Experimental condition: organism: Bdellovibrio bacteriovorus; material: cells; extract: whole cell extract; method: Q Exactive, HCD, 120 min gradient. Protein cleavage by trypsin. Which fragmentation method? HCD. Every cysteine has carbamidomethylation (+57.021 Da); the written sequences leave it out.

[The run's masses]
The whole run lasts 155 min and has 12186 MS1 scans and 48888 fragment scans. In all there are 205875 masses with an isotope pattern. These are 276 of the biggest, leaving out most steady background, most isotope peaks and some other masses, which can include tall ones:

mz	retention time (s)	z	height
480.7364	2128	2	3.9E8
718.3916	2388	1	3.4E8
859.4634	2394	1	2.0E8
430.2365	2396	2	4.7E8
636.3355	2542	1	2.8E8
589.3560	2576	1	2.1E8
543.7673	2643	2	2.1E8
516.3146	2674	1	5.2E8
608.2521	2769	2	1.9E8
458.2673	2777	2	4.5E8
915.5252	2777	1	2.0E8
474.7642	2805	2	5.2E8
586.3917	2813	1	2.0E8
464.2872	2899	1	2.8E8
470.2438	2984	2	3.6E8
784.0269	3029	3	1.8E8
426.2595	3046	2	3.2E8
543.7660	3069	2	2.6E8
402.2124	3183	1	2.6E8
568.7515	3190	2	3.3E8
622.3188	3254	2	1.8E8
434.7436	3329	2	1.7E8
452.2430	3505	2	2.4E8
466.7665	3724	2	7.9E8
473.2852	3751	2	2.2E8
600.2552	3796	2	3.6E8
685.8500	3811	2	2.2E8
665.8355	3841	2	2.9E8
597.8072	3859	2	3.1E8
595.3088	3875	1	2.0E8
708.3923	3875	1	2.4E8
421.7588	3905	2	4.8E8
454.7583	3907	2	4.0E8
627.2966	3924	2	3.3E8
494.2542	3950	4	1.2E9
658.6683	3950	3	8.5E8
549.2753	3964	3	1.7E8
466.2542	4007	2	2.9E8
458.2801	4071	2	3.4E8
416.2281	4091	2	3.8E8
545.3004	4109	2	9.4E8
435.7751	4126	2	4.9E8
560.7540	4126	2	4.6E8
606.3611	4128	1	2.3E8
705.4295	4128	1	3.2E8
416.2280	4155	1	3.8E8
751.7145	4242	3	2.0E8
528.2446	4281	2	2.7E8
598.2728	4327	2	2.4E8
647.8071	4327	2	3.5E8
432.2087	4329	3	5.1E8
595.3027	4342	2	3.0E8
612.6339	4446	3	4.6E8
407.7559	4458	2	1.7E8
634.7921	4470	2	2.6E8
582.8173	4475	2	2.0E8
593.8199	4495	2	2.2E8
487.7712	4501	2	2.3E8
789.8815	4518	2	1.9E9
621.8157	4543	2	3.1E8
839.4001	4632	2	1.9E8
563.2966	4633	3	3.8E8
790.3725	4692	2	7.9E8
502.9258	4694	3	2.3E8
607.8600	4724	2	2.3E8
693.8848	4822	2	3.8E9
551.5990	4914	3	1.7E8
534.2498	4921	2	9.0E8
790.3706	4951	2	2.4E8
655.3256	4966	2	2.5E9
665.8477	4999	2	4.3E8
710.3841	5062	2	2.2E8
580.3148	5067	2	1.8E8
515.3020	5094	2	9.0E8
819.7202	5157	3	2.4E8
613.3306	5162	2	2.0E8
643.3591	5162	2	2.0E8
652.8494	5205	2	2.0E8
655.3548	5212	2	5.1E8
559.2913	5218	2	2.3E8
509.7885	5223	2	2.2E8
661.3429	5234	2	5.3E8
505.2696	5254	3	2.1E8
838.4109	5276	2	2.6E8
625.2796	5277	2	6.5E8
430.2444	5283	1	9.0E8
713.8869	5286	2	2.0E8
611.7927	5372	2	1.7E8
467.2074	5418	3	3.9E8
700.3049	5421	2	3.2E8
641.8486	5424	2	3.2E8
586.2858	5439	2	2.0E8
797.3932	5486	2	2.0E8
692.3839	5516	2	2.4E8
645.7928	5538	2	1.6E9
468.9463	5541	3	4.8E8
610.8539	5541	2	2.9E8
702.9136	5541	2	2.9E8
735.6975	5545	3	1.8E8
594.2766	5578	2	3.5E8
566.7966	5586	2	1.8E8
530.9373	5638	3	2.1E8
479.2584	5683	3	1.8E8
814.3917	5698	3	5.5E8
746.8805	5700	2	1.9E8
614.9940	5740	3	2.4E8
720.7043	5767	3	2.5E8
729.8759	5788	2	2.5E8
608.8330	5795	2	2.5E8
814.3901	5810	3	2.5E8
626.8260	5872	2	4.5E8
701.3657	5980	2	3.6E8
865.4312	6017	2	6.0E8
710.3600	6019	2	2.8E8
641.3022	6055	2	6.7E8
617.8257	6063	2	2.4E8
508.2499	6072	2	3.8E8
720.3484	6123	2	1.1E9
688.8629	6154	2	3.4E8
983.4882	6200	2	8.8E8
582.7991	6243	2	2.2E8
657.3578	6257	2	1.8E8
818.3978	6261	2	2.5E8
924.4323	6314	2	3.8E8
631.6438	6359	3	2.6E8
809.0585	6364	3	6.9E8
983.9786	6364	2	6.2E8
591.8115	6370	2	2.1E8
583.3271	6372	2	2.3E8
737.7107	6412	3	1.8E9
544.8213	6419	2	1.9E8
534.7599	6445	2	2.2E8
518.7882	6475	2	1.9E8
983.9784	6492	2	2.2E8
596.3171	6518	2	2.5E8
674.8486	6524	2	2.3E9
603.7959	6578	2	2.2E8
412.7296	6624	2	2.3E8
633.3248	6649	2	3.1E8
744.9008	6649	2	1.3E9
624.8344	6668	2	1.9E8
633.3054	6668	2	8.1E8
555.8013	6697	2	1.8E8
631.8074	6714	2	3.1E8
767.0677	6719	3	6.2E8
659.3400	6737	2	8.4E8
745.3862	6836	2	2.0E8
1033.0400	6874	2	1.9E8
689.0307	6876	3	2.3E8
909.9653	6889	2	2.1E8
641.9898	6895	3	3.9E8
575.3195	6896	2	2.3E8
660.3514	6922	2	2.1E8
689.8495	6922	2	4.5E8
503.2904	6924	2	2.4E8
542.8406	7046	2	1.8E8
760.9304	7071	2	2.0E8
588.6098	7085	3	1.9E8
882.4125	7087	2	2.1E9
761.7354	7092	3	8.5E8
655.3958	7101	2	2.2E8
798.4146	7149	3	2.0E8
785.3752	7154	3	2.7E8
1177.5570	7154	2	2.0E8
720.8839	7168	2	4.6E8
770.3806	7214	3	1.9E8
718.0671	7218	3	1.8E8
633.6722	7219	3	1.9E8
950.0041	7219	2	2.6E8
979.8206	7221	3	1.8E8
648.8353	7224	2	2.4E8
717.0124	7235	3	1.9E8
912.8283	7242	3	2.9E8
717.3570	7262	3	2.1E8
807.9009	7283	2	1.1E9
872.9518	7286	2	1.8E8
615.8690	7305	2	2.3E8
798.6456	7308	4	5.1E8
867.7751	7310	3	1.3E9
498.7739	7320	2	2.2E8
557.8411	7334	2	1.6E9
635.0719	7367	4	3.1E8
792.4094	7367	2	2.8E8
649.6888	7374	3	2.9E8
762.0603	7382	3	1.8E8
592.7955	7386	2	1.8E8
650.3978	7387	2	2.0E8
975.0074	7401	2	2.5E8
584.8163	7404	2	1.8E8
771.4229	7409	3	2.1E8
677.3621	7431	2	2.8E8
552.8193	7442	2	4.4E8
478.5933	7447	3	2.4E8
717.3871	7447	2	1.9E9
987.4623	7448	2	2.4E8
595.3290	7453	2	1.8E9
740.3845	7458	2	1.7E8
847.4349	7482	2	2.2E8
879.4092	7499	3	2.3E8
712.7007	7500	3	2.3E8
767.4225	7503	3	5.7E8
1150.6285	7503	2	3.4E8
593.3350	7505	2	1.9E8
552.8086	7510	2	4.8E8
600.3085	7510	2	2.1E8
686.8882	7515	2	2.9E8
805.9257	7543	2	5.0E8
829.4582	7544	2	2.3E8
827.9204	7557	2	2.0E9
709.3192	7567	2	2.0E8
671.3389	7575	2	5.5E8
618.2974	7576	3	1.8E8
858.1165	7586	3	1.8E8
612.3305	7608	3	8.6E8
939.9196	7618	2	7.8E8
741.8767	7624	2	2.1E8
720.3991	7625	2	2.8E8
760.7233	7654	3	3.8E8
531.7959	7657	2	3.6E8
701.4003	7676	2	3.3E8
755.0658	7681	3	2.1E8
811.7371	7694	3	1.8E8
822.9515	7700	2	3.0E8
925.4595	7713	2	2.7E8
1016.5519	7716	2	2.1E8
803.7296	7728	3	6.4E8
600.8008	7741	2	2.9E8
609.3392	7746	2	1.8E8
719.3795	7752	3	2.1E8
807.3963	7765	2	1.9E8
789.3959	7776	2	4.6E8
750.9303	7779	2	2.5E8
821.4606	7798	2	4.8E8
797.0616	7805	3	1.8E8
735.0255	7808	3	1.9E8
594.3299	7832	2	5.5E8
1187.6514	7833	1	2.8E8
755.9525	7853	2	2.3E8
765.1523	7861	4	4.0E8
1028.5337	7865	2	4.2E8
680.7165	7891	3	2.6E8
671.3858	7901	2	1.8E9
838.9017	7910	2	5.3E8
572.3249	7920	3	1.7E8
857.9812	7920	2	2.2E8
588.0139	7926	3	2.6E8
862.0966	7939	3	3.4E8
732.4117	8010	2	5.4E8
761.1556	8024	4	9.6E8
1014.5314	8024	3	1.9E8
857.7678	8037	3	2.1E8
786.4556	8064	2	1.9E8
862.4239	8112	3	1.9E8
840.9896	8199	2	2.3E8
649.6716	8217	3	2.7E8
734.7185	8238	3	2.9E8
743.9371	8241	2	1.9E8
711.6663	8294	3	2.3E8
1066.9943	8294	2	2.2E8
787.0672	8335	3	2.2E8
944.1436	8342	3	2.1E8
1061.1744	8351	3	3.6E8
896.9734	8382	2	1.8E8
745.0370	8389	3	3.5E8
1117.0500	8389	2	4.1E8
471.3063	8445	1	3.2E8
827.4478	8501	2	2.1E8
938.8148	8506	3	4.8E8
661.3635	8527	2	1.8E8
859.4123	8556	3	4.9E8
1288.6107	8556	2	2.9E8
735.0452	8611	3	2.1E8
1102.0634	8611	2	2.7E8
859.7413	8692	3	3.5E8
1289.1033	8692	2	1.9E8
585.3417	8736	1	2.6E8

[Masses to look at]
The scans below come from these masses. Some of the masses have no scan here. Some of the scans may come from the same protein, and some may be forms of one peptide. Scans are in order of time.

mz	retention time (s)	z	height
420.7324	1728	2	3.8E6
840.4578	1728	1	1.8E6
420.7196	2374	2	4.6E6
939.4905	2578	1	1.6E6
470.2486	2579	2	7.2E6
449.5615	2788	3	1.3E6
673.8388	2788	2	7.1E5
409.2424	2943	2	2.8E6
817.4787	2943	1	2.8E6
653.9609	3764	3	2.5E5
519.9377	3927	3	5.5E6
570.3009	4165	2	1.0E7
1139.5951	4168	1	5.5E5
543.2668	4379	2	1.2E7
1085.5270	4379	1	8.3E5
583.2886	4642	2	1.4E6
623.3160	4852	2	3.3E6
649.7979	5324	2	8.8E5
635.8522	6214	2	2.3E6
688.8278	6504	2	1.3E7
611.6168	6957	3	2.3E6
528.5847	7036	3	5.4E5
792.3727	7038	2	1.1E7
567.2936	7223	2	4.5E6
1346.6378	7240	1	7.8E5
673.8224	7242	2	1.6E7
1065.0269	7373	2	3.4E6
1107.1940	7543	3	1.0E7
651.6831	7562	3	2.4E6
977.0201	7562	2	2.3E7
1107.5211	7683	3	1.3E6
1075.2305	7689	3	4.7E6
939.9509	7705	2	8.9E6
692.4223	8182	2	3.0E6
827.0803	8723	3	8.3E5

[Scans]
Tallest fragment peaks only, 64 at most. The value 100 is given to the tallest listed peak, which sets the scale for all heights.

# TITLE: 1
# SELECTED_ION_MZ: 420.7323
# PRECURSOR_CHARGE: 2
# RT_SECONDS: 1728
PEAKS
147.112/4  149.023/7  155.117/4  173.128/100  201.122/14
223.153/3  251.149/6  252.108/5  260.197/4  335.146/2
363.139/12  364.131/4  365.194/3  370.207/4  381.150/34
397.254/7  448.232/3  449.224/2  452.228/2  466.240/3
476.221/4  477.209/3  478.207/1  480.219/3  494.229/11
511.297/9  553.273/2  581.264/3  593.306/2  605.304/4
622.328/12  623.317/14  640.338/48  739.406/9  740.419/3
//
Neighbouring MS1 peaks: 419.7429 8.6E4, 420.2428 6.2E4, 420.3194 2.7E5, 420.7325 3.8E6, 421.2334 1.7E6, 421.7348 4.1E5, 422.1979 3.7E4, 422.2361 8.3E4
Best candidate: TVENHIK, probability 0.99
Peak labels: 147.112 -> y1 | 173.128 -> a2 | 201.122 -> b2 | 223.153 -> internal HI-CO | 251.149 -> internal HI | 252.108 -> internal NH | 260.197 -> y2 | 363.139 -> internal ENH-H2O | 365.194 -> internal NHI | 370.207 -> y6++ | 381.150 -> internal ENH | 397.254 -> y3 | 480.219 -> internal VENH | 511.297 -> y4 | 553.273 -> a5 | 581.264 -> b5 | 622.328 -> y5-H2O | 623.317 -> y5-NH3 | 640.338 -> y5 | 739.406 -> y6

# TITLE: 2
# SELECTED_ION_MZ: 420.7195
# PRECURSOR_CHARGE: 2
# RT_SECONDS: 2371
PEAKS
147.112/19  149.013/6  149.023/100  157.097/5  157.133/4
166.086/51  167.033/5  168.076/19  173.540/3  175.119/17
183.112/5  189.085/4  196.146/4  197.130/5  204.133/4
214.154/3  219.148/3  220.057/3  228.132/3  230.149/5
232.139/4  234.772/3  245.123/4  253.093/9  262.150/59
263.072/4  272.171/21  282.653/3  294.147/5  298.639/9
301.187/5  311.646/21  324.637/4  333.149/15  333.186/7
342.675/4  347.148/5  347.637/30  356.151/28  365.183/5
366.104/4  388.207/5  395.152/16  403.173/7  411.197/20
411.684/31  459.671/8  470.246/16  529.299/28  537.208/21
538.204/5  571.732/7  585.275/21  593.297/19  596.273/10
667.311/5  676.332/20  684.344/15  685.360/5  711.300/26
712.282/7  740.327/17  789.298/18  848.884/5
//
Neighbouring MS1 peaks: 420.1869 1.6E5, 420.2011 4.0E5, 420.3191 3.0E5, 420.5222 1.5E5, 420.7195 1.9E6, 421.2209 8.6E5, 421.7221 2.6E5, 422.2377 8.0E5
Best candidate: no peptide assigned

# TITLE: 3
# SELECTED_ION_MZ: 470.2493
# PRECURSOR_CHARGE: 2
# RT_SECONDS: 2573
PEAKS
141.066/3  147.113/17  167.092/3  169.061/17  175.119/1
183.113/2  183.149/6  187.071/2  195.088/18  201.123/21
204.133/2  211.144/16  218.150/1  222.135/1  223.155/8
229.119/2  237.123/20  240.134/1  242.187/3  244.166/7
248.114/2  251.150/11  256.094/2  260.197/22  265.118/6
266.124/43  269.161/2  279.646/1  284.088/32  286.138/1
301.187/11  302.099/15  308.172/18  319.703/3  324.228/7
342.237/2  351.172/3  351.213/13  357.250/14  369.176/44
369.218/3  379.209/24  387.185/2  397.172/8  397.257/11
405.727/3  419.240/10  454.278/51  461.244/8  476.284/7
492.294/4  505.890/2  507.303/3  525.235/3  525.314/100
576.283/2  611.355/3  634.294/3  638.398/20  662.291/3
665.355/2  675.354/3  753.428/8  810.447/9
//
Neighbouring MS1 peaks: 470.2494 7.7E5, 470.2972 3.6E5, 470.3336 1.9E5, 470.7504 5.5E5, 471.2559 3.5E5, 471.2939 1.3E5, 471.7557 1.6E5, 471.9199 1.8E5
Best candidate: EGDIAGHLK, probability 0.99
Peak labels: 147.113 -> y1 | 167.092 -> internal GH-CO | 169.061 -> b2-H2O | 187.071 -> b2 | 195.088 -> internal GH | 201.123 -> internal DI-CO | 223.155 -> internal HL-CO | 229.119 -> internal DI | 242.187 -> y2-H2O | 251.150 -> internal HL | 260.197 -> y2 | 266.124 -> internal AGH | 284.088 -> b3-H2O | 286.138 -> internal GDI | 302.099 -> b3 | 308.172 -> internal GHL | 319.703 -> y6++ | 379.209 -> internal IAGH | 397.172 -> b4-H2O | 397.257 -> y3 | 405.727 -> y8++ | 454.278 -> y4 | 461.244 -> precursor-H2O++ | 525.235 -> b6-H2O | 525.314 -> y5 | 638.398 -> y6 | 662.291 -> b7-H2O | 753.428 -> y7 | 810.447 -> y8

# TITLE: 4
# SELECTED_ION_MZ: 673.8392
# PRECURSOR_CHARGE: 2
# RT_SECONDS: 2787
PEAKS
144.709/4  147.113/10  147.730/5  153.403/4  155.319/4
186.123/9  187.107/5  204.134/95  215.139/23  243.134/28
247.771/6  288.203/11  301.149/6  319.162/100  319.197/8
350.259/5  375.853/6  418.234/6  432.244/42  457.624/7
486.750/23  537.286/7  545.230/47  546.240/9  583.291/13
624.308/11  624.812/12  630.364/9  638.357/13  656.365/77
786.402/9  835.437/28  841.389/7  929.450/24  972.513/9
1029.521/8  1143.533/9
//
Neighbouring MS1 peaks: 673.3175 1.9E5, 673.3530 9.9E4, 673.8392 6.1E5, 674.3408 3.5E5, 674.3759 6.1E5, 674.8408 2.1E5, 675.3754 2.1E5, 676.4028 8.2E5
Best candidate: VSSTHAQFAVDGK, probability 0.99
Peak labels: 147.113 -> y1 | 186.123 -> y2-H2O | 187.107 -> b2 | 204.134 -> y2 | 301.149 -> y3-H2O | 319.162 -> y3 | 418.234 -> y4 | 486.750 -> y9++ | 583.291 -> b6 | 624.308 -> y12++ | 624.812 -> y12++ isotope | 835.437 -> y8 | 841.389 -> b8-NH3 | 929.450 -> b9 | 1143.533 -> b11

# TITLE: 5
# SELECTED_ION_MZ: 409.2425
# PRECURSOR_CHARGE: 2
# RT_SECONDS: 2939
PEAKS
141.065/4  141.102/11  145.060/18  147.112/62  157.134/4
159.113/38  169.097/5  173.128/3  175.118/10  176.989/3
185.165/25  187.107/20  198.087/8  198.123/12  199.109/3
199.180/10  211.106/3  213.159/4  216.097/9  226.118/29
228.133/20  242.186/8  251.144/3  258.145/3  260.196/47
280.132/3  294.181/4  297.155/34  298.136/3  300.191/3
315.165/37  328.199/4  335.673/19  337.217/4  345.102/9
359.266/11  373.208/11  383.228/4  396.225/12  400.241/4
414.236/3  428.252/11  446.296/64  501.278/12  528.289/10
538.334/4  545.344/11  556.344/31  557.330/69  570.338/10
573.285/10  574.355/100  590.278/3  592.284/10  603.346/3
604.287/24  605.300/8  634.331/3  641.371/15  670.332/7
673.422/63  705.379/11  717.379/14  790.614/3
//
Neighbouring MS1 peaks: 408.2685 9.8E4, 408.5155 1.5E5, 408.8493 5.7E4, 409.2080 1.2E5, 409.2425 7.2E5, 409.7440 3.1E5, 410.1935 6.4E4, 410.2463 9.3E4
Best candidate: GSVQSVIK, probability 0.99
Peak labels: 145.060 -> b2 | 147.112 -> y1 | 159.113 -> internal SV-CO | 169.097 -> internal SV-H2O | 185.165 -> internal VI-CO | 187.107 -> internal SV | 198.087 -> internal QS-H2O | 213.159 -> internal VI | 216.097 -> internal QS | 226.118 -> b3-H2O | 228.133 -> internal VQ | 242.186 -> y2-H2O | 260.196 -> y2 | 297.155 -> internal SVQ-H2O | 300.191 -> internal SVI | 315.165 -> internal SVQ | 337.217 -> y6++ | 359.266 -> y3 | 414.236 -> internal VQSV | 428.252 -> internal QSVI | 446.296 -> y4 | 556.344 -> y5-H2O | 557.330 -> y5-NH3 | 574.355 -> y5 | 673.422 -> y6

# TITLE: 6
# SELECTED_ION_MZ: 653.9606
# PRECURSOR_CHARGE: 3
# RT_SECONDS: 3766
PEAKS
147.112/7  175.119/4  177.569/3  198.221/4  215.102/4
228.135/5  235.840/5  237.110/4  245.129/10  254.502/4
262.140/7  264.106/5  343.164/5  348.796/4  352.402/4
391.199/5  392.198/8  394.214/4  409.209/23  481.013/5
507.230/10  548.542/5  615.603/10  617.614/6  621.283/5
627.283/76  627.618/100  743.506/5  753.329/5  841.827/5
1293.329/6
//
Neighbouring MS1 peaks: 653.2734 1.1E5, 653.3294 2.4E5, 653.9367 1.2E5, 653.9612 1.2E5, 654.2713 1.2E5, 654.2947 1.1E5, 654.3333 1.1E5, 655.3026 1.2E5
Best candidate: unknown

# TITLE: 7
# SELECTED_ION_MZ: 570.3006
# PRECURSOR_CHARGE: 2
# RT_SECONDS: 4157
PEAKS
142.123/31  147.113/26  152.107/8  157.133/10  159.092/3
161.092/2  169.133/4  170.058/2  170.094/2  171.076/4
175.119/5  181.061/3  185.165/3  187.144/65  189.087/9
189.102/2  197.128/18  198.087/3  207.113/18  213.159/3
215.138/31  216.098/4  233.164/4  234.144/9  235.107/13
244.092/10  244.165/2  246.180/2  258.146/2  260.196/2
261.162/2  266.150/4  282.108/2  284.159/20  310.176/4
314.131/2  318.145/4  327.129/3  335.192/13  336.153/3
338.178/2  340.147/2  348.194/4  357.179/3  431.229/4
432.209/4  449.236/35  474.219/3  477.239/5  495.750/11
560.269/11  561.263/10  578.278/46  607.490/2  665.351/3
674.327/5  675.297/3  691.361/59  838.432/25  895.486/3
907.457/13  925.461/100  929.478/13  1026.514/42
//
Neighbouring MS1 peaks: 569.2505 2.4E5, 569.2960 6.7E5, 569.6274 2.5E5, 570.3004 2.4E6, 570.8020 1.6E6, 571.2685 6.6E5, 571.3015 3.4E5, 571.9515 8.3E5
Best candidate: ITSFIENTSK, probability 0.99
Peak labels: 147.113 -> y1 | 161.092 -> internal TS-CO | 171.076 -> internal TS-H2O | 187.144 -> a2 | 189.087 -> internal TS | 197.128 -> b2-H2O | 198.087 -> internal NT-H2O | 207.113 -> internal SF-CO | 215.138 -> b2 | 216.098 -> internal NT | 233.164 -> internal FI-CO | 234.144 -> y2 | 235.107 -> internal SF | 244.092 -> internal EN | 261.162 -> internal FI | 284.159 -> b3-H2O | 318.145 -> internal TSF-H2O | 335.192 -> y3 | 336.153 -> internal TSF | 348.194 -> internal SFI | 357.179 -> internal IEN | 431.229 -> b4-H2O | 432.209 -> y4-NH3 | 449.236 -> b4 | 560.269 -> y5-H2O | 578.278 -> y5 | 674.327 -> y6-NH3 | 691.361 -> b6 | 838.432 -> y7 | 907.457 -> y8-H2O | 925.461 -> y8 | 1026.514 -> y9

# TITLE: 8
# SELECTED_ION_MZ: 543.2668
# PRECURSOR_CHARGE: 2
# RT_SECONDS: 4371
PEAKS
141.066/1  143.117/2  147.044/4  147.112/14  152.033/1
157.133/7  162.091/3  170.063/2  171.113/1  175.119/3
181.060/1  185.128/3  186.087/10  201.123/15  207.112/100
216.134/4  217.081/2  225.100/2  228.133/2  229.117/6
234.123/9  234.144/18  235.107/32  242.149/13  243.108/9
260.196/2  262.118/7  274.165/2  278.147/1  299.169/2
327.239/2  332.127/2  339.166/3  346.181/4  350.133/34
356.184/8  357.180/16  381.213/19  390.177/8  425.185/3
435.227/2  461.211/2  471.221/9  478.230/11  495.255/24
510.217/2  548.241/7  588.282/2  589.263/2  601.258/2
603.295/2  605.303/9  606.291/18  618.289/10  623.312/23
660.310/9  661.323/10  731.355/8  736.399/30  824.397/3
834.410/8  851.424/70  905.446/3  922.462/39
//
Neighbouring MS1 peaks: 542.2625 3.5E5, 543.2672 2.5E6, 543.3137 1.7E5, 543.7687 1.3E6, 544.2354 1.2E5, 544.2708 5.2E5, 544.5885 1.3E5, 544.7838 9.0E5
Best candidate: YADLQNFSK, probability 0.99
Peak labels: 147.112 -> y1 | 201.123 -> internal DL-CO | 207.112 -> a2 | 216.134 -> y2-H2O | 229.117 -> internal DL | 234.123 -> internal NF-CO | 234.144 -> y2 | 235.107 -> b2 | 242.149 -> internal LQ | 243.108 -> internal QN | 262.118 -> internal NF | 332.127 -> b3-H2O | 350.133 -> b3 | 381.213 -> y3 | 390.177 -> internal QNF | 471.221 -> internal DLQN | 478.230 -> y4-NH3 | 495.255 -> y4 | 605.303 -> y5-H2O | 606.291 -> y5-NH3 | 623.312 -> y5 | 736.399 -> y6 | 851.424 -> y7 | 922.462 -> y8

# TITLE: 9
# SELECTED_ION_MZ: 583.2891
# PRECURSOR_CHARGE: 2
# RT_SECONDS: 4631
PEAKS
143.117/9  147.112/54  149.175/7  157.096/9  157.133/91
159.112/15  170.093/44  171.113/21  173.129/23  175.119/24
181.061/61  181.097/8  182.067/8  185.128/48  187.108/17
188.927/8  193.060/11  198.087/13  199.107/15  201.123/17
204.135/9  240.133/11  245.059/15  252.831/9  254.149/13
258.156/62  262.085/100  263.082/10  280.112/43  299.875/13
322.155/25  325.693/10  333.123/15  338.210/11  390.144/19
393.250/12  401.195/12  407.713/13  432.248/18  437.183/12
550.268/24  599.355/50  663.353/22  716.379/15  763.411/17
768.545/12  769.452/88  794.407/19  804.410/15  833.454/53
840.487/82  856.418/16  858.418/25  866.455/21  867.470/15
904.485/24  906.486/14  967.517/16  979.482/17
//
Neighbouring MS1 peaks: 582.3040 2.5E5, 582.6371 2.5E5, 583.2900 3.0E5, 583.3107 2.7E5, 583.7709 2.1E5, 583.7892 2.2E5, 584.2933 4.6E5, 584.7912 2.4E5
Best candidate: NM[Oxidation]AGLLIDM[Oxidation]R, probability 0.99
Peak labels: 175.119 -> y1 | 198.087 -> b2-CH4SO | 245.059 -> b2-NH3 | 258.156 -> y2-CH4SO | 262.085 -> b2 | 322.155 -> y2 | 333.123 -> b3 | 390.144 -> b4 | 437.183 -> y3 | 550.268 -> y4 | 599.355 -> y5-CH4SO | 663.353 -> y5 | 769.452 -> y7-CH4SO | 833.454 -> y7 | 904.485 -> y8

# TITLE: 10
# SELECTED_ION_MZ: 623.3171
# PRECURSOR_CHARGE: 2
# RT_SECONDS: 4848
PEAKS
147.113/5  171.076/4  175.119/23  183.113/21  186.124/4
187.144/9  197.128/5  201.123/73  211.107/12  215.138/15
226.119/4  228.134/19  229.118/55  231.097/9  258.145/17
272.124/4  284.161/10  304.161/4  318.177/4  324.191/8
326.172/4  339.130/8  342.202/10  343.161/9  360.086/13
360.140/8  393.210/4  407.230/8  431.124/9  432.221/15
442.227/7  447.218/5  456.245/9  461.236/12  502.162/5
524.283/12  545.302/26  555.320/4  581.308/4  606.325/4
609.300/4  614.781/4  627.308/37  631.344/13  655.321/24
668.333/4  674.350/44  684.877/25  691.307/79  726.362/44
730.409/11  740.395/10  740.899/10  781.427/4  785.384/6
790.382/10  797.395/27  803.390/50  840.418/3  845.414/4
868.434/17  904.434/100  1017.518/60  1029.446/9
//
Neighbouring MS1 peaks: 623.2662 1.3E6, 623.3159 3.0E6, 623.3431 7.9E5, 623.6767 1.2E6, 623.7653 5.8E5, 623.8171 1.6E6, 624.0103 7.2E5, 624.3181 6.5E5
Best candidate: EVLTEELQER, probability 0.99
Peak labels: 175.119 -> y1 | 187.144 -> internal LT-CO | 197.128 -> internal LT-H2O | 201.123 -> a2 | 211.107 -> b2-H2O | 215.138 -> internal LT | 229.118 -> b2 | 231.097 -> internal TE | 304.161 -> y2 | 324.191 -> b3-H2O | 342.202 -> b3 | 360.140 -> internal TEE | 432.221 -> y3 | 545.302 -> y4 | 674.350 -> y5 | 785.384 -> y6-H2O | 803.390 -> y6 | 904.434 -> y7 | 1017.518 -> y8

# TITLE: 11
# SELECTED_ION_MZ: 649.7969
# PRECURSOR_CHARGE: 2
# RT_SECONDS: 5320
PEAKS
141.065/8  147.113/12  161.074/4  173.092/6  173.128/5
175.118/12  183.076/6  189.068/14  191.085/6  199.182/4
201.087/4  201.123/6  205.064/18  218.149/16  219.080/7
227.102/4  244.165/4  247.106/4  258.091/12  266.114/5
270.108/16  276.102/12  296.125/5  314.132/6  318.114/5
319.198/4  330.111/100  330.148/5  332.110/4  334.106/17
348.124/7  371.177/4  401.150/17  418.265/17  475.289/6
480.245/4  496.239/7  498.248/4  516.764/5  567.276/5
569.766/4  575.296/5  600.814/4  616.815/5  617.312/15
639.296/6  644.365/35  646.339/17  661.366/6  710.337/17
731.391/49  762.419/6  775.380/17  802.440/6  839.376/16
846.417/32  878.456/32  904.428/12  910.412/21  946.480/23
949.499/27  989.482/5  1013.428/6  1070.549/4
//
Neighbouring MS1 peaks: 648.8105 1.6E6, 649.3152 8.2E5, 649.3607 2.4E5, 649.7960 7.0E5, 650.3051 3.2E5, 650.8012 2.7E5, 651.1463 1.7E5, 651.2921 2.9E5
Best candidate: GMSLAEASVM[Oxidation]MR, probability 0.50; else GMSLAEASVMM[Oxidation]R, probability 0.50
Peak labels under the best match: 161.074 -> a2 | 175.118 -> y1 | 189.068 -> b2 | 258.091 -> b3-H2O | 276.102 -> b3 | 371.177 -> b4-H2O | 575.296 -> y5-CH4SO | 639.296 -> y5 | 646.339 -> y6-CH4SO | 710.337 -> y6 | 775.380 -> y7-CH4SO | 839.376 -> y7 | 846.417 -> b9 | 910.412 -> y8
Probable co-eluting peptide: EAM[Oxidation]AFSPESLAK, charge 2, m/z 648.81; its peaks: 147.113 -> y1 | 201.087 -> b2 | 218.149 -> y2 | 348.124 -> b3 | 418.265 -> y4 | 644.365 -> y6 | 731.391 -> y7 | 878.456 -> y8 | 949.499 -> y9

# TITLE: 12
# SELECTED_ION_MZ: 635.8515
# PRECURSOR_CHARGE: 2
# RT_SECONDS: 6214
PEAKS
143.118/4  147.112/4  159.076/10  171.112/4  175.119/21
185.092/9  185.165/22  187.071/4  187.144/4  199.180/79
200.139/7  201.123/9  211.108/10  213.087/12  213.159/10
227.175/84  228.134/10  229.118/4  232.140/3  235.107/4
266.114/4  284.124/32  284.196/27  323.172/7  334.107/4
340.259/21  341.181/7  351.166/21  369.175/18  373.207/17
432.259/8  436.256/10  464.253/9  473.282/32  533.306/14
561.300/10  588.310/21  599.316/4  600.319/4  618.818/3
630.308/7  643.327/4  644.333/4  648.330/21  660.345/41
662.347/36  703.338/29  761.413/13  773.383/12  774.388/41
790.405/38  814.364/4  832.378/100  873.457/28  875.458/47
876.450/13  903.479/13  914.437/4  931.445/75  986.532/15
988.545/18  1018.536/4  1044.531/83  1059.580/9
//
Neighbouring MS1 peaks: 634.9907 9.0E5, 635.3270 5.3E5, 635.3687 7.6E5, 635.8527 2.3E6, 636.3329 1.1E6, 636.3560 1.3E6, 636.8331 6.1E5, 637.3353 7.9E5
Best candidate: LLLVEDDQGLR, probability 0.99
Peak labels: 143.118 -> internal GL-CO | 171.112 -> internal GL | 175.119 -> y1 | 185.165 -> internal LV-CO | 199.180 -> a2 | 201.123 -> internal VE-CO | 211.108 -> internal VE-H2O | 213.159 -> internal LV | 227.175 -> b2 | 229.118 -> internal VE | 340.259 -> b3 | 473.282 -> y4 | 588.310 -> y5 | 703.338 -> y6 | 814.364 -> y7-H2O | 832.378 -> y7 | 931.445 -> y8 | 1044.531 -> y9
Probable co-eluting peptide: DPALNLSGTLDR, charge 2, m/z 636.33; its peaks: 213.087 -> b2 | 284.124 -> b3 | 561.300 -> y5 | 648.330 -> y6 | 761.413 -> y7 | 875.458 -> y8 | 988.545 -> y9 | 1059.580 -> y10

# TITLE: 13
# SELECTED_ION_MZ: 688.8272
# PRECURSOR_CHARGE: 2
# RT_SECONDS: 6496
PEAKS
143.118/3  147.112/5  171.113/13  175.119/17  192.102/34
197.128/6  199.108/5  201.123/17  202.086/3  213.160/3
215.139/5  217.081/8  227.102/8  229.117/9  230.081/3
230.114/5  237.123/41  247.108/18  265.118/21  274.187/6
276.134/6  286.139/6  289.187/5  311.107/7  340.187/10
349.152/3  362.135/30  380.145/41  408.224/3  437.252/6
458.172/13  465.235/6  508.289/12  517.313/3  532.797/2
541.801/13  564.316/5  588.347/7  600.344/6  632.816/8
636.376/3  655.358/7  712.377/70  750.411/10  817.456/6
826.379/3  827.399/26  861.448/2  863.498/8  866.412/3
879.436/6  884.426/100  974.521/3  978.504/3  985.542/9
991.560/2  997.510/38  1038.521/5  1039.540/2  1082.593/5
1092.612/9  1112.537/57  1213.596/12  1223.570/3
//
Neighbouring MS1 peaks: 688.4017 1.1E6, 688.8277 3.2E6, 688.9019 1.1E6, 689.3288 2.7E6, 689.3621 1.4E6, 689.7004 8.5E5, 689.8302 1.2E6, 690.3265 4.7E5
Best candidate: YTDLGDGFAYVR, probability 0.99
Peak labels: 175.119 -> y1 | 201.123 -> internal DL-CO | 217.081 -> internal TD | 229.117 -> internal DL | 237.123 -> a2 | 247.108 -> b2-H2O | 265.118 -> b2 | 274.187 -> y2 | 276.134 -> internal GFA | 286.139 -> internal DLG | 362.135 -> b3-H2O | 380.145 -> b3 | 437.252 -> y3 | 508.289 -> y4 | 655.358 -> y5 | 712.377 -> y6 | 827.399 -> y7 | 866.412 -> y8-H2O | 884.426 -> y8 | 997.510 -> y9 | 1112.537 -> y10
Probable co-eluting peptide: VAITQLNAYIAAK, charge 2, m/z 688.40; its peaks: 147.112 -> y1 | 171.113 -> b2 | 289.187 -> y3 | 636.376 -> y6 | 750.411 -> y7 | 863.498 -> y8 | 991.560 -> y9

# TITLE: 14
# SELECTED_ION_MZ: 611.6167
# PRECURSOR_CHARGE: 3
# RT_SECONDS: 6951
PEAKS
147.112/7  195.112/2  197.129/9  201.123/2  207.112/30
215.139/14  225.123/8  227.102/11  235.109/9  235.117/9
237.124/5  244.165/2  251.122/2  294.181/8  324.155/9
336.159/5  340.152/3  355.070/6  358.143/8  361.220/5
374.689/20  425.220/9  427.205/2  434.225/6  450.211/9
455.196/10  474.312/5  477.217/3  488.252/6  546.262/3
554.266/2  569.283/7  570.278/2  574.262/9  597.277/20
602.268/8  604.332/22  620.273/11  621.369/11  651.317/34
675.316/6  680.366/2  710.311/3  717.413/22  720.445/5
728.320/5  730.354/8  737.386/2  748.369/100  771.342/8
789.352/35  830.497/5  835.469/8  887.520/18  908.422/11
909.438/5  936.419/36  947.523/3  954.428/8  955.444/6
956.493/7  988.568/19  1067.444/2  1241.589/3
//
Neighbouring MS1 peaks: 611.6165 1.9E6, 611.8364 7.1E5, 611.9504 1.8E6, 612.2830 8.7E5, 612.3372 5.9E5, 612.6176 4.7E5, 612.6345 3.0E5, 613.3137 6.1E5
Best candidate: ELDPHTNFMPPEMFK, probability 0.99
Peak labels: 147.112 -> y1 | 195.112 -> internal PP | 215.139 -> a2 | 225.123 -> b2-H2O | 227.102 -> internal PE | 235.117 -> internal PH | 294.181 -> y2 | 324.155 -> internal PPE | 340.152 -> b3-H2O | 358.143 -> internal PEM | 374.689 -> y6++ | 425.220 -> y3 | 450.211 -> internal PHTN | 455.196 -> internal MPPE | 554.266 -> y4 | 574.262 -> b5-H2O | 597.277 -> internal PHTNF | 602.268 -> internal PPEMF | 651.317 -> y5 | 675.316 -> b6-H2O | 728.320 -> internal PHTNFM | 730.354 -> y6-H2O | 748.369 -> y6 | 789.352 -> b7-H2O | 936.419 -> b8-H2O | 954.428 -> b8
Probable co-eluting peptide: SFTGILGLEGTK, charge 2, m/z 611.84; its peaks: 235.109 -> b2 | 434.225 -> y4 | 604.332 -> y6 | 717.413 -> y7 | 830.497 -> y8 | 887.520 -> y9 | 988.568 -> y10

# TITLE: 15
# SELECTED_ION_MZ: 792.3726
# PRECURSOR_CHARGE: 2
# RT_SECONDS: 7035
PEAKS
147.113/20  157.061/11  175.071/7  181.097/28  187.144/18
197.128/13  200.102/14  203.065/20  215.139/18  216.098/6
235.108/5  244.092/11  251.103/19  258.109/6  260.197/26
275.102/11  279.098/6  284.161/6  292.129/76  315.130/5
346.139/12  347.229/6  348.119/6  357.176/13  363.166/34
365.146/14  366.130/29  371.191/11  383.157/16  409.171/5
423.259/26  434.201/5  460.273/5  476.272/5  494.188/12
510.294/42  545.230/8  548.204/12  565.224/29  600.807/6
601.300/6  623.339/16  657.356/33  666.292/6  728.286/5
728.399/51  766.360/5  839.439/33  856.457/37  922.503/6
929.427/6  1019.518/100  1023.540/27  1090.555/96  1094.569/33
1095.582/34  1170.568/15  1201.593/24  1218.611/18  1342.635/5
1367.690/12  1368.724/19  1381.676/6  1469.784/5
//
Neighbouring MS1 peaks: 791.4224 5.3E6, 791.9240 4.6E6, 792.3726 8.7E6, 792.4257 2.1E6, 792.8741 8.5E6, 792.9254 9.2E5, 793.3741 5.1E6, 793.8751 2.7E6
Best candidate: SDYQAYQAFSYLK, probability 0.99
Peak labels: 147.113 -> y1 | 175.071 -> a2 | 200.102 -> internal QA | 203.065 -> b2 | 235.108 -> internal AY | 251.103 -> internal SY | 260.197 -> y2 | 279.098 -> internal DY | 292.129 -> internal YQ | 348.119 -> b3-H2O | 363.166 -> internal YQA | 366.130 -> b3 | 423.259 -> y3 | 434.201 -> internal AYQA | 494.188 -> b4 | 510.294 -> y4 | 548.204 -> b5-NH3 | 565.224 -> b5 | 600.807 -> y10-H2O++ | 601.300 -> y10-NH3++ | 657.356 -> y5 | 728.286 -> b6 | 728.399 -> y6 | 839.439 -> y7-NH3 | 856.457 -> y7 | 1019.518 -> y8 | 1090.555 -> y9 | 1201.593 -> y10-NH3 | 1218.611 -> y10 | 1381.676 -> y11
Probable co-eluting peptide: ITSSVATEAVFELSK, charge 2, m/z 791.42; its peaks: 215.139 -> b2 | 347.229 -> y3 | 476.272 -> y4 | 623.339 -> y5 | 1023.540 -> y9 | 1094.569 -> y10

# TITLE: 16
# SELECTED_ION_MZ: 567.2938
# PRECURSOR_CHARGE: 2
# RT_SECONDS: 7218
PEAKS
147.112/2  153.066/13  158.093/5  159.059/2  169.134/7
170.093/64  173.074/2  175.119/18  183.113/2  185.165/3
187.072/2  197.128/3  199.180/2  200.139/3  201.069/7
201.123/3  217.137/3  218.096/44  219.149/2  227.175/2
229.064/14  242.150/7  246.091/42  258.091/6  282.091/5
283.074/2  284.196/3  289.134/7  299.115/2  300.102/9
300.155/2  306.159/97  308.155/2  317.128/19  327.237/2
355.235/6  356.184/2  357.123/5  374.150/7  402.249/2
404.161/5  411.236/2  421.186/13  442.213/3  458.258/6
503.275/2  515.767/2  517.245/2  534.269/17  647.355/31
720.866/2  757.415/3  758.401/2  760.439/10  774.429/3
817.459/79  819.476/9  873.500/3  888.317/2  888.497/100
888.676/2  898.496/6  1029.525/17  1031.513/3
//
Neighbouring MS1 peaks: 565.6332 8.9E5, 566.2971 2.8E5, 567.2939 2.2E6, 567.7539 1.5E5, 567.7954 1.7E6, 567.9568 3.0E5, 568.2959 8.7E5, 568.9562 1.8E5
Best candidate: NMAGLLIDMR, probability 0.99
Peak labels: 158.093 -> y1-NH3 | 175.119 -> y1 | 199.180 -> internal LL-CO | 218.096 -> a2 | 227.175 -> internal LL | 229.064 -> b2-NH3 | 242.150 -> internal AGL | 246.091 -> b2 | 284.196 -> internal GLL | 289.134 -> a3 | 299.115 -> b3-H2O | 300.102 -> b3-NH3 | 306.159 -> y2 | 317.128 -> b3 | 355.235 -> internal AGLL | 357.123 -> b4-NH3 | 374.150 -> b4 | 404.161 -> y3-NH3 | 421.186 -> y3 | 517.245 -> y4-NH3 | 534.269 -> y4 | 647.355 -> y5 | 760.439 -> y6 | 817.459 -> y7 | 888.497 -> y8

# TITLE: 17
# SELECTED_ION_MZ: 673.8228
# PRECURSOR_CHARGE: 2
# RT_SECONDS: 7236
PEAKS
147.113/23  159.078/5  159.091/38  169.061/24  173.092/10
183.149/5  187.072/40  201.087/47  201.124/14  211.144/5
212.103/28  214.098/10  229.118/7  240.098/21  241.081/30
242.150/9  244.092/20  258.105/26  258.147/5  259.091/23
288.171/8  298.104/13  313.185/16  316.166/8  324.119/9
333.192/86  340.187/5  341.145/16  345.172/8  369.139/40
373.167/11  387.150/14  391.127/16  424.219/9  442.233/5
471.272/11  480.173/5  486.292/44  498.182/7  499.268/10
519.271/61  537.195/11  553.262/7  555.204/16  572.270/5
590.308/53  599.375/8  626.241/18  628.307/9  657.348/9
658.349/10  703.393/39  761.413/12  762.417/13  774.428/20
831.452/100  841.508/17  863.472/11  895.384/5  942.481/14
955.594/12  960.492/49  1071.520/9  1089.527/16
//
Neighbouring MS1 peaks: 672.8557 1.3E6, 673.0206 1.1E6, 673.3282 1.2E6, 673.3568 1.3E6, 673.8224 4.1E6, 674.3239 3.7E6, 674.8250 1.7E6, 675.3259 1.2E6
Best candidate: EGAEEGALAWWK, probability 0.99
Peak labels: 147.113 -> y1 | 159.078 -> a2 | 159.091 -> immonium W | 169.061 -> b2-H2O | 173.092 -> internal AE-CO | 187.072 -> b2 | 201.087 -> internal AE | 240.098 -> b3-H2O | 241.081 -> internal EE-H2O | 242.150 -> internal GAL | 258.105 -> b3 | 259.091 -> internal EE | 313.185 -> internal GALA | 316.166 -> y2-NH3 | 333.192 -> y2 | 345.172 -> internal WW-CO | 369.139 -> b4-H2O | 373.167 -> internal WW | 387.150 -> b4 | 498.182 -> b5-H2O | 519.271 -> y3 | 555.204 -> b6-H2O | 590.308 -> y4 | 626.241 -> b7-H2O | 703.393 -> y5 | 774.428 -> y6 | 831.452 -> y7 | 942.481 -> y8-H2O | 960.492 -> y8 | 1071.520 -> y9-H2O | 1089.527 -> y9

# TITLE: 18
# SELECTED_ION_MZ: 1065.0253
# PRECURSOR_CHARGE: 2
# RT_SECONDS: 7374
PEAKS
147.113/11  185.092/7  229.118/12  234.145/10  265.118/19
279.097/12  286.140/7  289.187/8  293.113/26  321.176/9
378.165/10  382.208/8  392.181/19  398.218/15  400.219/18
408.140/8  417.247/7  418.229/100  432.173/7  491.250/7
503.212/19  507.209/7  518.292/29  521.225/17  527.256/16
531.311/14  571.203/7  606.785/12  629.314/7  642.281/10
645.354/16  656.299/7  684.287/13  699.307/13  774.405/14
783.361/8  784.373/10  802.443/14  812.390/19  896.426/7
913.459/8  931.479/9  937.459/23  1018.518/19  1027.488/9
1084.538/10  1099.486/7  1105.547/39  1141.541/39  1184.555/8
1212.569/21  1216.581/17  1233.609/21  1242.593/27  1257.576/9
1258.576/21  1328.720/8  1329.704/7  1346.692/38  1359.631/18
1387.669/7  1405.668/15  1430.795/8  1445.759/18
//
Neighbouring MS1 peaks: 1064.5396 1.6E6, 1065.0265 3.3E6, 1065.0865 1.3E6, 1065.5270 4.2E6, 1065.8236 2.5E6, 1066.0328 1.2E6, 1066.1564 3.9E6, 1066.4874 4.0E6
Best candidate: EYIDYVLQSSEGNITQAAK, probability 0.99
Peak labels: 147.113 -> y1 | 265.118 -> a2 | 289.187 -> y3 | 293.113 -> b2 | 378.165 -> internal DYV | 392.181 -> internal YID | 400.219 -> y4-NH3 | 417.247 -> y4 | 432.173 -> internal QSSE | 491.250 -> internal IDYV | 503.212 -> b4-H2O | 518.292 -> y5 | 521.225 -> b4 | 684.287 -> b5 | 783.361 -> b6 | 802.443 -> y8 | 931.479 -> y9 | 1018.518 -> y10 | 1105.547 -> y11 | 1216.581 -> y12-NH3 | 1233.609 -> y12 | 1346.692 -> y13 | 1445.759 -> y14

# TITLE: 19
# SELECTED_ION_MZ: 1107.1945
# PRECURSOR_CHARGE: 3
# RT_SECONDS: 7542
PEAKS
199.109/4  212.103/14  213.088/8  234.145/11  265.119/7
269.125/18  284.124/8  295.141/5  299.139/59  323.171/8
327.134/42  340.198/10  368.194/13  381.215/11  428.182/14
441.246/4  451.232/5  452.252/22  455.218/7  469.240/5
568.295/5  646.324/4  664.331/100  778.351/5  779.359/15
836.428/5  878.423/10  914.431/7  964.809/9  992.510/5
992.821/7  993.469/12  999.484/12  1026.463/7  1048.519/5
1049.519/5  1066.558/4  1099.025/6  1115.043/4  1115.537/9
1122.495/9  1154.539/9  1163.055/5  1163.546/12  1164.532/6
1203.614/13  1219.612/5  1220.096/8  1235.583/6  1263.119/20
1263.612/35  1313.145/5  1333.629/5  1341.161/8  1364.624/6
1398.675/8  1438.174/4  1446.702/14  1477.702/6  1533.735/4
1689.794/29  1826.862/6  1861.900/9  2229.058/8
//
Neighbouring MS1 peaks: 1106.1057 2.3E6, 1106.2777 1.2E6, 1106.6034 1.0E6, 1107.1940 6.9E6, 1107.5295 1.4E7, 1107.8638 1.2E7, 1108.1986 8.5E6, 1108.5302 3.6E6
Best candidate: YYTPNGVSIQAEGIHPDIEIEDVDPDAFSK, probability 0.99
Peak labels: 199.109 -> internal TP | 212.103 -> internal PN | 213.088 -> internal PD | 234.145 -> y2 | 265.119 -> internal YT | 269.125 -> internal PNG | 284.124 -> internal PDA | 299.139 -> a2 | 327.134 -> b2 | 368.194 -> internal PNGV | 381.215 -> y3 | 428.182 -> b3 | 452.252 -> y4 | 455.218 -> internal PDIE | 646.324 -> y6-H2O | 664.331 -> y6 | 778.351 -> b7-NH3 | 779.359 -> y7 | 878.423 -> y8 | 964.809 -> y27+++ | 993.469 -> y9 | 1099.025 -> y20++ | 1122.495 -> y10 | 1154.539 -> y21-NH3++ | 1163.055 -> y21++ | 1219.612 -> y22++ | 1235.583 -> y11 | 1263.119 -> y23++ | 1263.612 -> y23++ isotope | 1341.161 -> y25++ | 1364.624 -> y12 | 1438.174 -> y27-NH3++ | 1446.702 -> y27++ | 1477.702 -> y13 | 1689.794 -> y15 | 1826.862 -> y16

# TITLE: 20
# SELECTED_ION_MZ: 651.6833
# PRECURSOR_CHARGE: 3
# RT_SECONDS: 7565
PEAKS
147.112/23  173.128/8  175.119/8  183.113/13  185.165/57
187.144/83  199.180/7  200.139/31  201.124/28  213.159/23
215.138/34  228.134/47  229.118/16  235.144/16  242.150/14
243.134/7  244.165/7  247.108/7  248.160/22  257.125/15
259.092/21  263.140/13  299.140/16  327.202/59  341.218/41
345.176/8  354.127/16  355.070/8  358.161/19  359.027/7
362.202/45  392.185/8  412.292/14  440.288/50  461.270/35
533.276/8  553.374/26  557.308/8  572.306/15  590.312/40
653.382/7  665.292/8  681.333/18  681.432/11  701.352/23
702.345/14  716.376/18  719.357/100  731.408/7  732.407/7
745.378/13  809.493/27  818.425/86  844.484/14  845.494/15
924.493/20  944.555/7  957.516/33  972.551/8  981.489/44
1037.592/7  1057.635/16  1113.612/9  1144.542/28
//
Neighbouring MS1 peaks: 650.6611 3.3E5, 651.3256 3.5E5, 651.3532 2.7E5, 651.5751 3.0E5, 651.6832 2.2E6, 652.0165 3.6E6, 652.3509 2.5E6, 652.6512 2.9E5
Best candidate: VLNLIQQYYVEEVNTK, probability 0.99
Peak labels: 147.112 -> y1 | 185.165 -> a2 | 200.139 -> internal LN-CO | 201.124 -> internal VE-CO | 213.159 -> b2 | 228.134 -> internal LN | 229.118 -> internal VE | 235.144 -> internal YV-CO | 242.150 -> internal IQ | 248.160 -> y2 | 257.125 -> internal QQ | 259.092 -> internal EE | 263.140 -> internal YV | 327.202 -> b3 | 341.218 -> internal LNL | 345.176 -> y3-NH3 | 358.161 -> internal VEE | 362.202 -> y3 | 412.292 -> a4 | 440.288 -> b4 | 461.270 -> y4 | 553.374 -> b5 | 572.306 -> y5-H2O | 590.312 -> y5 | 681.432 -> b6 | 701.352 -> y6-H2O | 719.357 -> y6 | 809.493 -> b7 | 818.425 -> y7 | 944.555 -> a8 | 972.551 -> b8 | 981.489 -> y8 | 1144.542 -> y9

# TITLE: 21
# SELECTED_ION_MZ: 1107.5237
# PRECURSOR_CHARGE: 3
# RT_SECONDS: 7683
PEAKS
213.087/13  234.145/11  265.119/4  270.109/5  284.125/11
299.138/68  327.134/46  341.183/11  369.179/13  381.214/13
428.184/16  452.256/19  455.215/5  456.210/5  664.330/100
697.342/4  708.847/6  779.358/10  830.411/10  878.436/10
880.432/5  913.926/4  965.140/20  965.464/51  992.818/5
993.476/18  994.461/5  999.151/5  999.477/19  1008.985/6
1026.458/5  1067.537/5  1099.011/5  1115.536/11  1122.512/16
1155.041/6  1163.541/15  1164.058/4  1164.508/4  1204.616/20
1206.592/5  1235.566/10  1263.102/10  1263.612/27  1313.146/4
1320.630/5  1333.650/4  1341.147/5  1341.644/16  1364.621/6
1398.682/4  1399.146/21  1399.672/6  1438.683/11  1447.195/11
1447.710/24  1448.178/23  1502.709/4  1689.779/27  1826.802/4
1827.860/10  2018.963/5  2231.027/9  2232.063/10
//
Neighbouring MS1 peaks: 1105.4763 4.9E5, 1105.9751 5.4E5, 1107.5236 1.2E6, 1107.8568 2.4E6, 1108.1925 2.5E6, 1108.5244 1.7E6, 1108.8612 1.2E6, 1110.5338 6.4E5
Compared with scan 19, this peptide measures about 0.99 Da heavier. Shared peaks include that scan's y6, y7, y8, y10, y11, y12, y15 and y20++. Shifted by that mass, divided by the ion's charge: scan 19's y21++ to 1163.541, y23++ to 1263.612, y25++ to 1341.644, y27++ to 1447.195.
Best candidate: YYTPNGVSIQ[Deamidated]AEGIHPDIEIEDVDPDAFSK, probability 0.70; else YYTPN[Deamidated]GVSIQAEGIHPDIEIEDVDPDAFSK, probability 0.25
Peak labels under the best match: 213.087 -> internal PD | 234.145 -> y2 | 265.119 -> internal YT | 284.125 -> internal PDA | 299.138 -> a2 | 327.134 -> b2 | 381.214 -> y3 | 428.184 -> b3 | 452.256 -> y4 | 455.215 -> internal PDIE | 664.330 -> y6 | 697.342 -> internal PDIEIE | 779.358 -> y7 | 878.436 -> y8 | 913.926 -> y16++ | 1099.011 -> y20++ | 1122.512 -> y10 | 1155.041 -> y21-NH3++ | 1163.541 -> y21++ | 1235.566 -> y11 | 1263.102 -> b23-NH3++ | 1263.612 -> y23++ | 1313.146 -> y24++ | 1341.644 -> y25++ | 1364.621 -> y12 | 1398.682 -> y26++ | 1438.683 -> y27-NH3++ | 1447.195 -> y27++ | 1689.779 -> y15 | 1826.802 -> b17-NH3

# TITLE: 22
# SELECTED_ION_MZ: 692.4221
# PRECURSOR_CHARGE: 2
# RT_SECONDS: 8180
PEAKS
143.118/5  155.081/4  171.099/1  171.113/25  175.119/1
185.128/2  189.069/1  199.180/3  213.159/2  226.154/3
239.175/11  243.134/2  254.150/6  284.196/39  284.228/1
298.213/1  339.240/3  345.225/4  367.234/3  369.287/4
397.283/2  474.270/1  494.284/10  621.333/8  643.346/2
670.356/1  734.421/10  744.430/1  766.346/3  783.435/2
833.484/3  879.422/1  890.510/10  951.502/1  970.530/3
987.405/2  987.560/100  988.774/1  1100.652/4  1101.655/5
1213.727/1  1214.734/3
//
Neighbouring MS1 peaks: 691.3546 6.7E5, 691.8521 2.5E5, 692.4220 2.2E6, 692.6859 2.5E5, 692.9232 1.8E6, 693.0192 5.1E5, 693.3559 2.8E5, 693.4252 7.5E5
Best candidate: VALLPGVIFELGR, probability 0.99
Peak labels: 143.118 -> a2 | 155.081 -> internal PG | 171.113 -> b2 | 175.119 -> y1 | 185.128 -> internal AL | 213.159 -> internal VI | 243.134 -> internal EL | 254.150 -> internal PGV | 284.196 -> b3 | 298.213 -> internal ALL | 345.225 -> y3 | 367.234 -> internal LPGV | 369.287 -> a4 | 397.283 -> b4 | 474.270 -> y4 | 494.284 -> y9++ | 621.333 -> y5 | 643.346 -> internal PGVIFE | 734.421 -> y6 | 833.484 -> y7 | 890.510 -> y8 | 970.530 -> y9-NH3 | 987.560 -> y9 | 1100.652 -> y10 | 1101.655 -> y10 isotope | 1213.727 -> y11

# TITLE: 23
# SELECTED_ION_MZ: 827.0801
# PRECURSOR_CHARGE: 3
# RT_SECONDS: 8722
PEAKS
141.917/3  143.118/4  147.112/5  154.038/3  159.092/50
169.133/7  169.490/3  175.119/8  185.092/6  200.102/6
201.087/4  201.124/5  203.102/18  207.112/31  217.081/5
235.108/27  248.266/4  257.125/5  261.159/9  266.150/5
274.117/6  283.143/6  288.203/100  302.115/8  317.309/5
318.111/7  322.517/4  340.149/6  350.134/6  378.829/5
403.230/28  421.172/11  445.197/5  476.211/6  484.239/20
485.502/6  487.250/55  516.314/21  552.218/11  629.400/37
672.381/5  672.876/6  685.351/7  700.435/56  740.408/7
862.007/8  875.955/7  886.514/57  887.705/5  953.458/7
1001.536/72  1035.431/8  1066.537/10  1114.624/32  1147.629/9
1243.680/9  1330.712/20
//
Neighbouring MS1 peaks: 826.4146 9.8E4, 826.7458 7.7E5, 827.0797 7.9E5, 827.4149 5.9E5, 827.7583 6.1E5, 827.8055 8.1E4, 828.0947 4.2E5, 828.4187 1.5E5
Best candidate: AYADMPSVAELSEIDWALLDLR picked at isotope +1, probability 0.99
Peak labels: 159.092 -> immonium W | 175.119 -> y1 | 185.092 -> internal PS | 201.087 -> internal AE | 201.124 -> internal LS | 207.112 -> a2 | 217.081 -> internal SE | 235.108 -> b2 | 274.117 -> internal DW-CO | 288.203 -> y2 | 302.115 -> internal DW | 318.111 -> internal ADM | 350.134 -> internal YAD | 403.230 -> y3 | 421.172 -> b4 | 484.239 -> internal PSVAE | 516.314 -> y4 | 552.218 -> b5 | 629.400 -> y5 | 700.435 -> y6 | 886.514 -> y7 | 1001.536 -> y8 | 1114.624 -> y9 | 1243.680 -> y10 | 1330.712 -> y11

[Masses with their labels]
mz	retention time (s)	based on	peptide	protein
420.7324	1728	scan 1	TVENHIK	ctpA
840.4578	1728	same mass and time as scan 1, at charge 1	TVENHIK	ctpA
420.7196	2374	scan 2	unknown	-
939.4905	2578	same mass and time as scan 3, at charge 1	EGDIAGHLK	ctpA
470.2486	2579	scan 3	EGDIAGHLK	ctpA
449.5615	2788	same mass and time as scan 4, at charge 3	VSSTHAQFAVDGK	FHA domain-containing protein (Q6MRP4)
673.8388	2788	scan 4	VSSTHAQFAVDGK	FHA domain-containing protein (Q6MRP4)
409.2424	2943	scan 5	GSVQSVIK	ctpA
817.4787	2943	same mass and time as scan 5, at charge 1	GSVQSVIK	ctpA
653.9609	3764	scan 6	unknown	-
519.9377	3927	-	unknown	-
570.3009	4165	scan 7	ITSFIENTSK	ctpA
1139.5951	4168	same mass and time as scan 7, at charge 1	ITSFIENTSK	ctpA
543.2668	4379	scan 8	YADLQNFSK	ctpA
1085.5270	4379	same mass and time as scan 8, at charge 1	YADLQNFSK	ctpA
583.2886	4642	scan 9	NM[Oxidation]AGLLIDM[Oxidation]R	ctpA
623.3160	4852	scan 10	EVLTEELQER	Conserved two-component system, regulatory protein (Q6MI14)
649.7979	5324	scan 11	GMSLAEASVM[Oxidation]MR (site uncertain)	ctpA
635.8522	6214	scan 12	LLLVEDDQGLR	Conserved two-component system, regulatory protein (Q6MI14)
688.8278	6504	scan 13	YTDLGDGFAYVR	ctpA
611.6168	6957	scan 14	ELDPHTNFMPPEMFK	ctpA
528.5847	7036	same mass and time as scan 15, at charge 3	SDYQAYQAFSYLK	ctpA
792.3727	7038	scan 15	SDYQAYQAFSYLK	ctpA
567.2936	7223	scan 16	NMAGLLIDMR	ctpA
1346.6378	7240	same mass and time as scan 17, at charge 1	EGAEEGALAWWK	ctpA
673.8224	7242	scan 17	EGAEEGALAWWK	ctpA
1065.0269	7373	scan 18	EYIDYVLQSSEGNITQAAK	Conserved two-component system, regulatory protein (Q6MI14)
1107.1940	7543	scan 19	YYTPNGVSIQAEGIHPDIEIEDVDPDAFSK	ctpA
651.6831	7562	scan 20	VLNLIQQYYVEEVNTK	ctpA
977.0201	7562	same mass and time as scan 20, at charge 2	VLNLIQQYYVEEVNTK	ctpA
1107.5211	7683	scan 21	YYTPNGVSIQ[Deamidated]AEGIHPDIEIEDVDPDAFSK (site uncertain)	ctpA
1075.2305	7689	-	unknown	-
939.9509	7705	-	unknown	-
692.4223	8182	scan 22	VALLPGVIFELGR	FHA domain-containing protein (Q6MRP4)
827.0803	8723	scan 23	AYADMPSVAELSEIDWALLDLR picked at isotope +1	Conserved two-component system, regulatory protein (Q6MI14)

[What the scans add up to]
- Scans 1, 3, 5, 7, 8, 9, 11, 13, 14, 15, 16, 17, 19, 20 and 21: 13 peptides of Carboxyl-terminal protease (ctpA, Q6MRC0). These scans cover residues 39-63, 76-90, 146-157, 193-214, 219-225, 229-238, 324-331, 345-374, 384-392, 406-417 and 436-448 of its 458 residues.
- Scans 4 and 22: 2 peptides of FHA domain-containing protein (Bd0031, Q6MRP4). These scans cover residues 39-51 and 75-87 of its 229 residues.
- Scans 10, 12, 18 and 23: 4 peptides of Conserved two-component system, regulatory protein (Bd3366, Q6MI14). These scans cover residues 8-28, 34-55 and 136-154 of its 174 residues.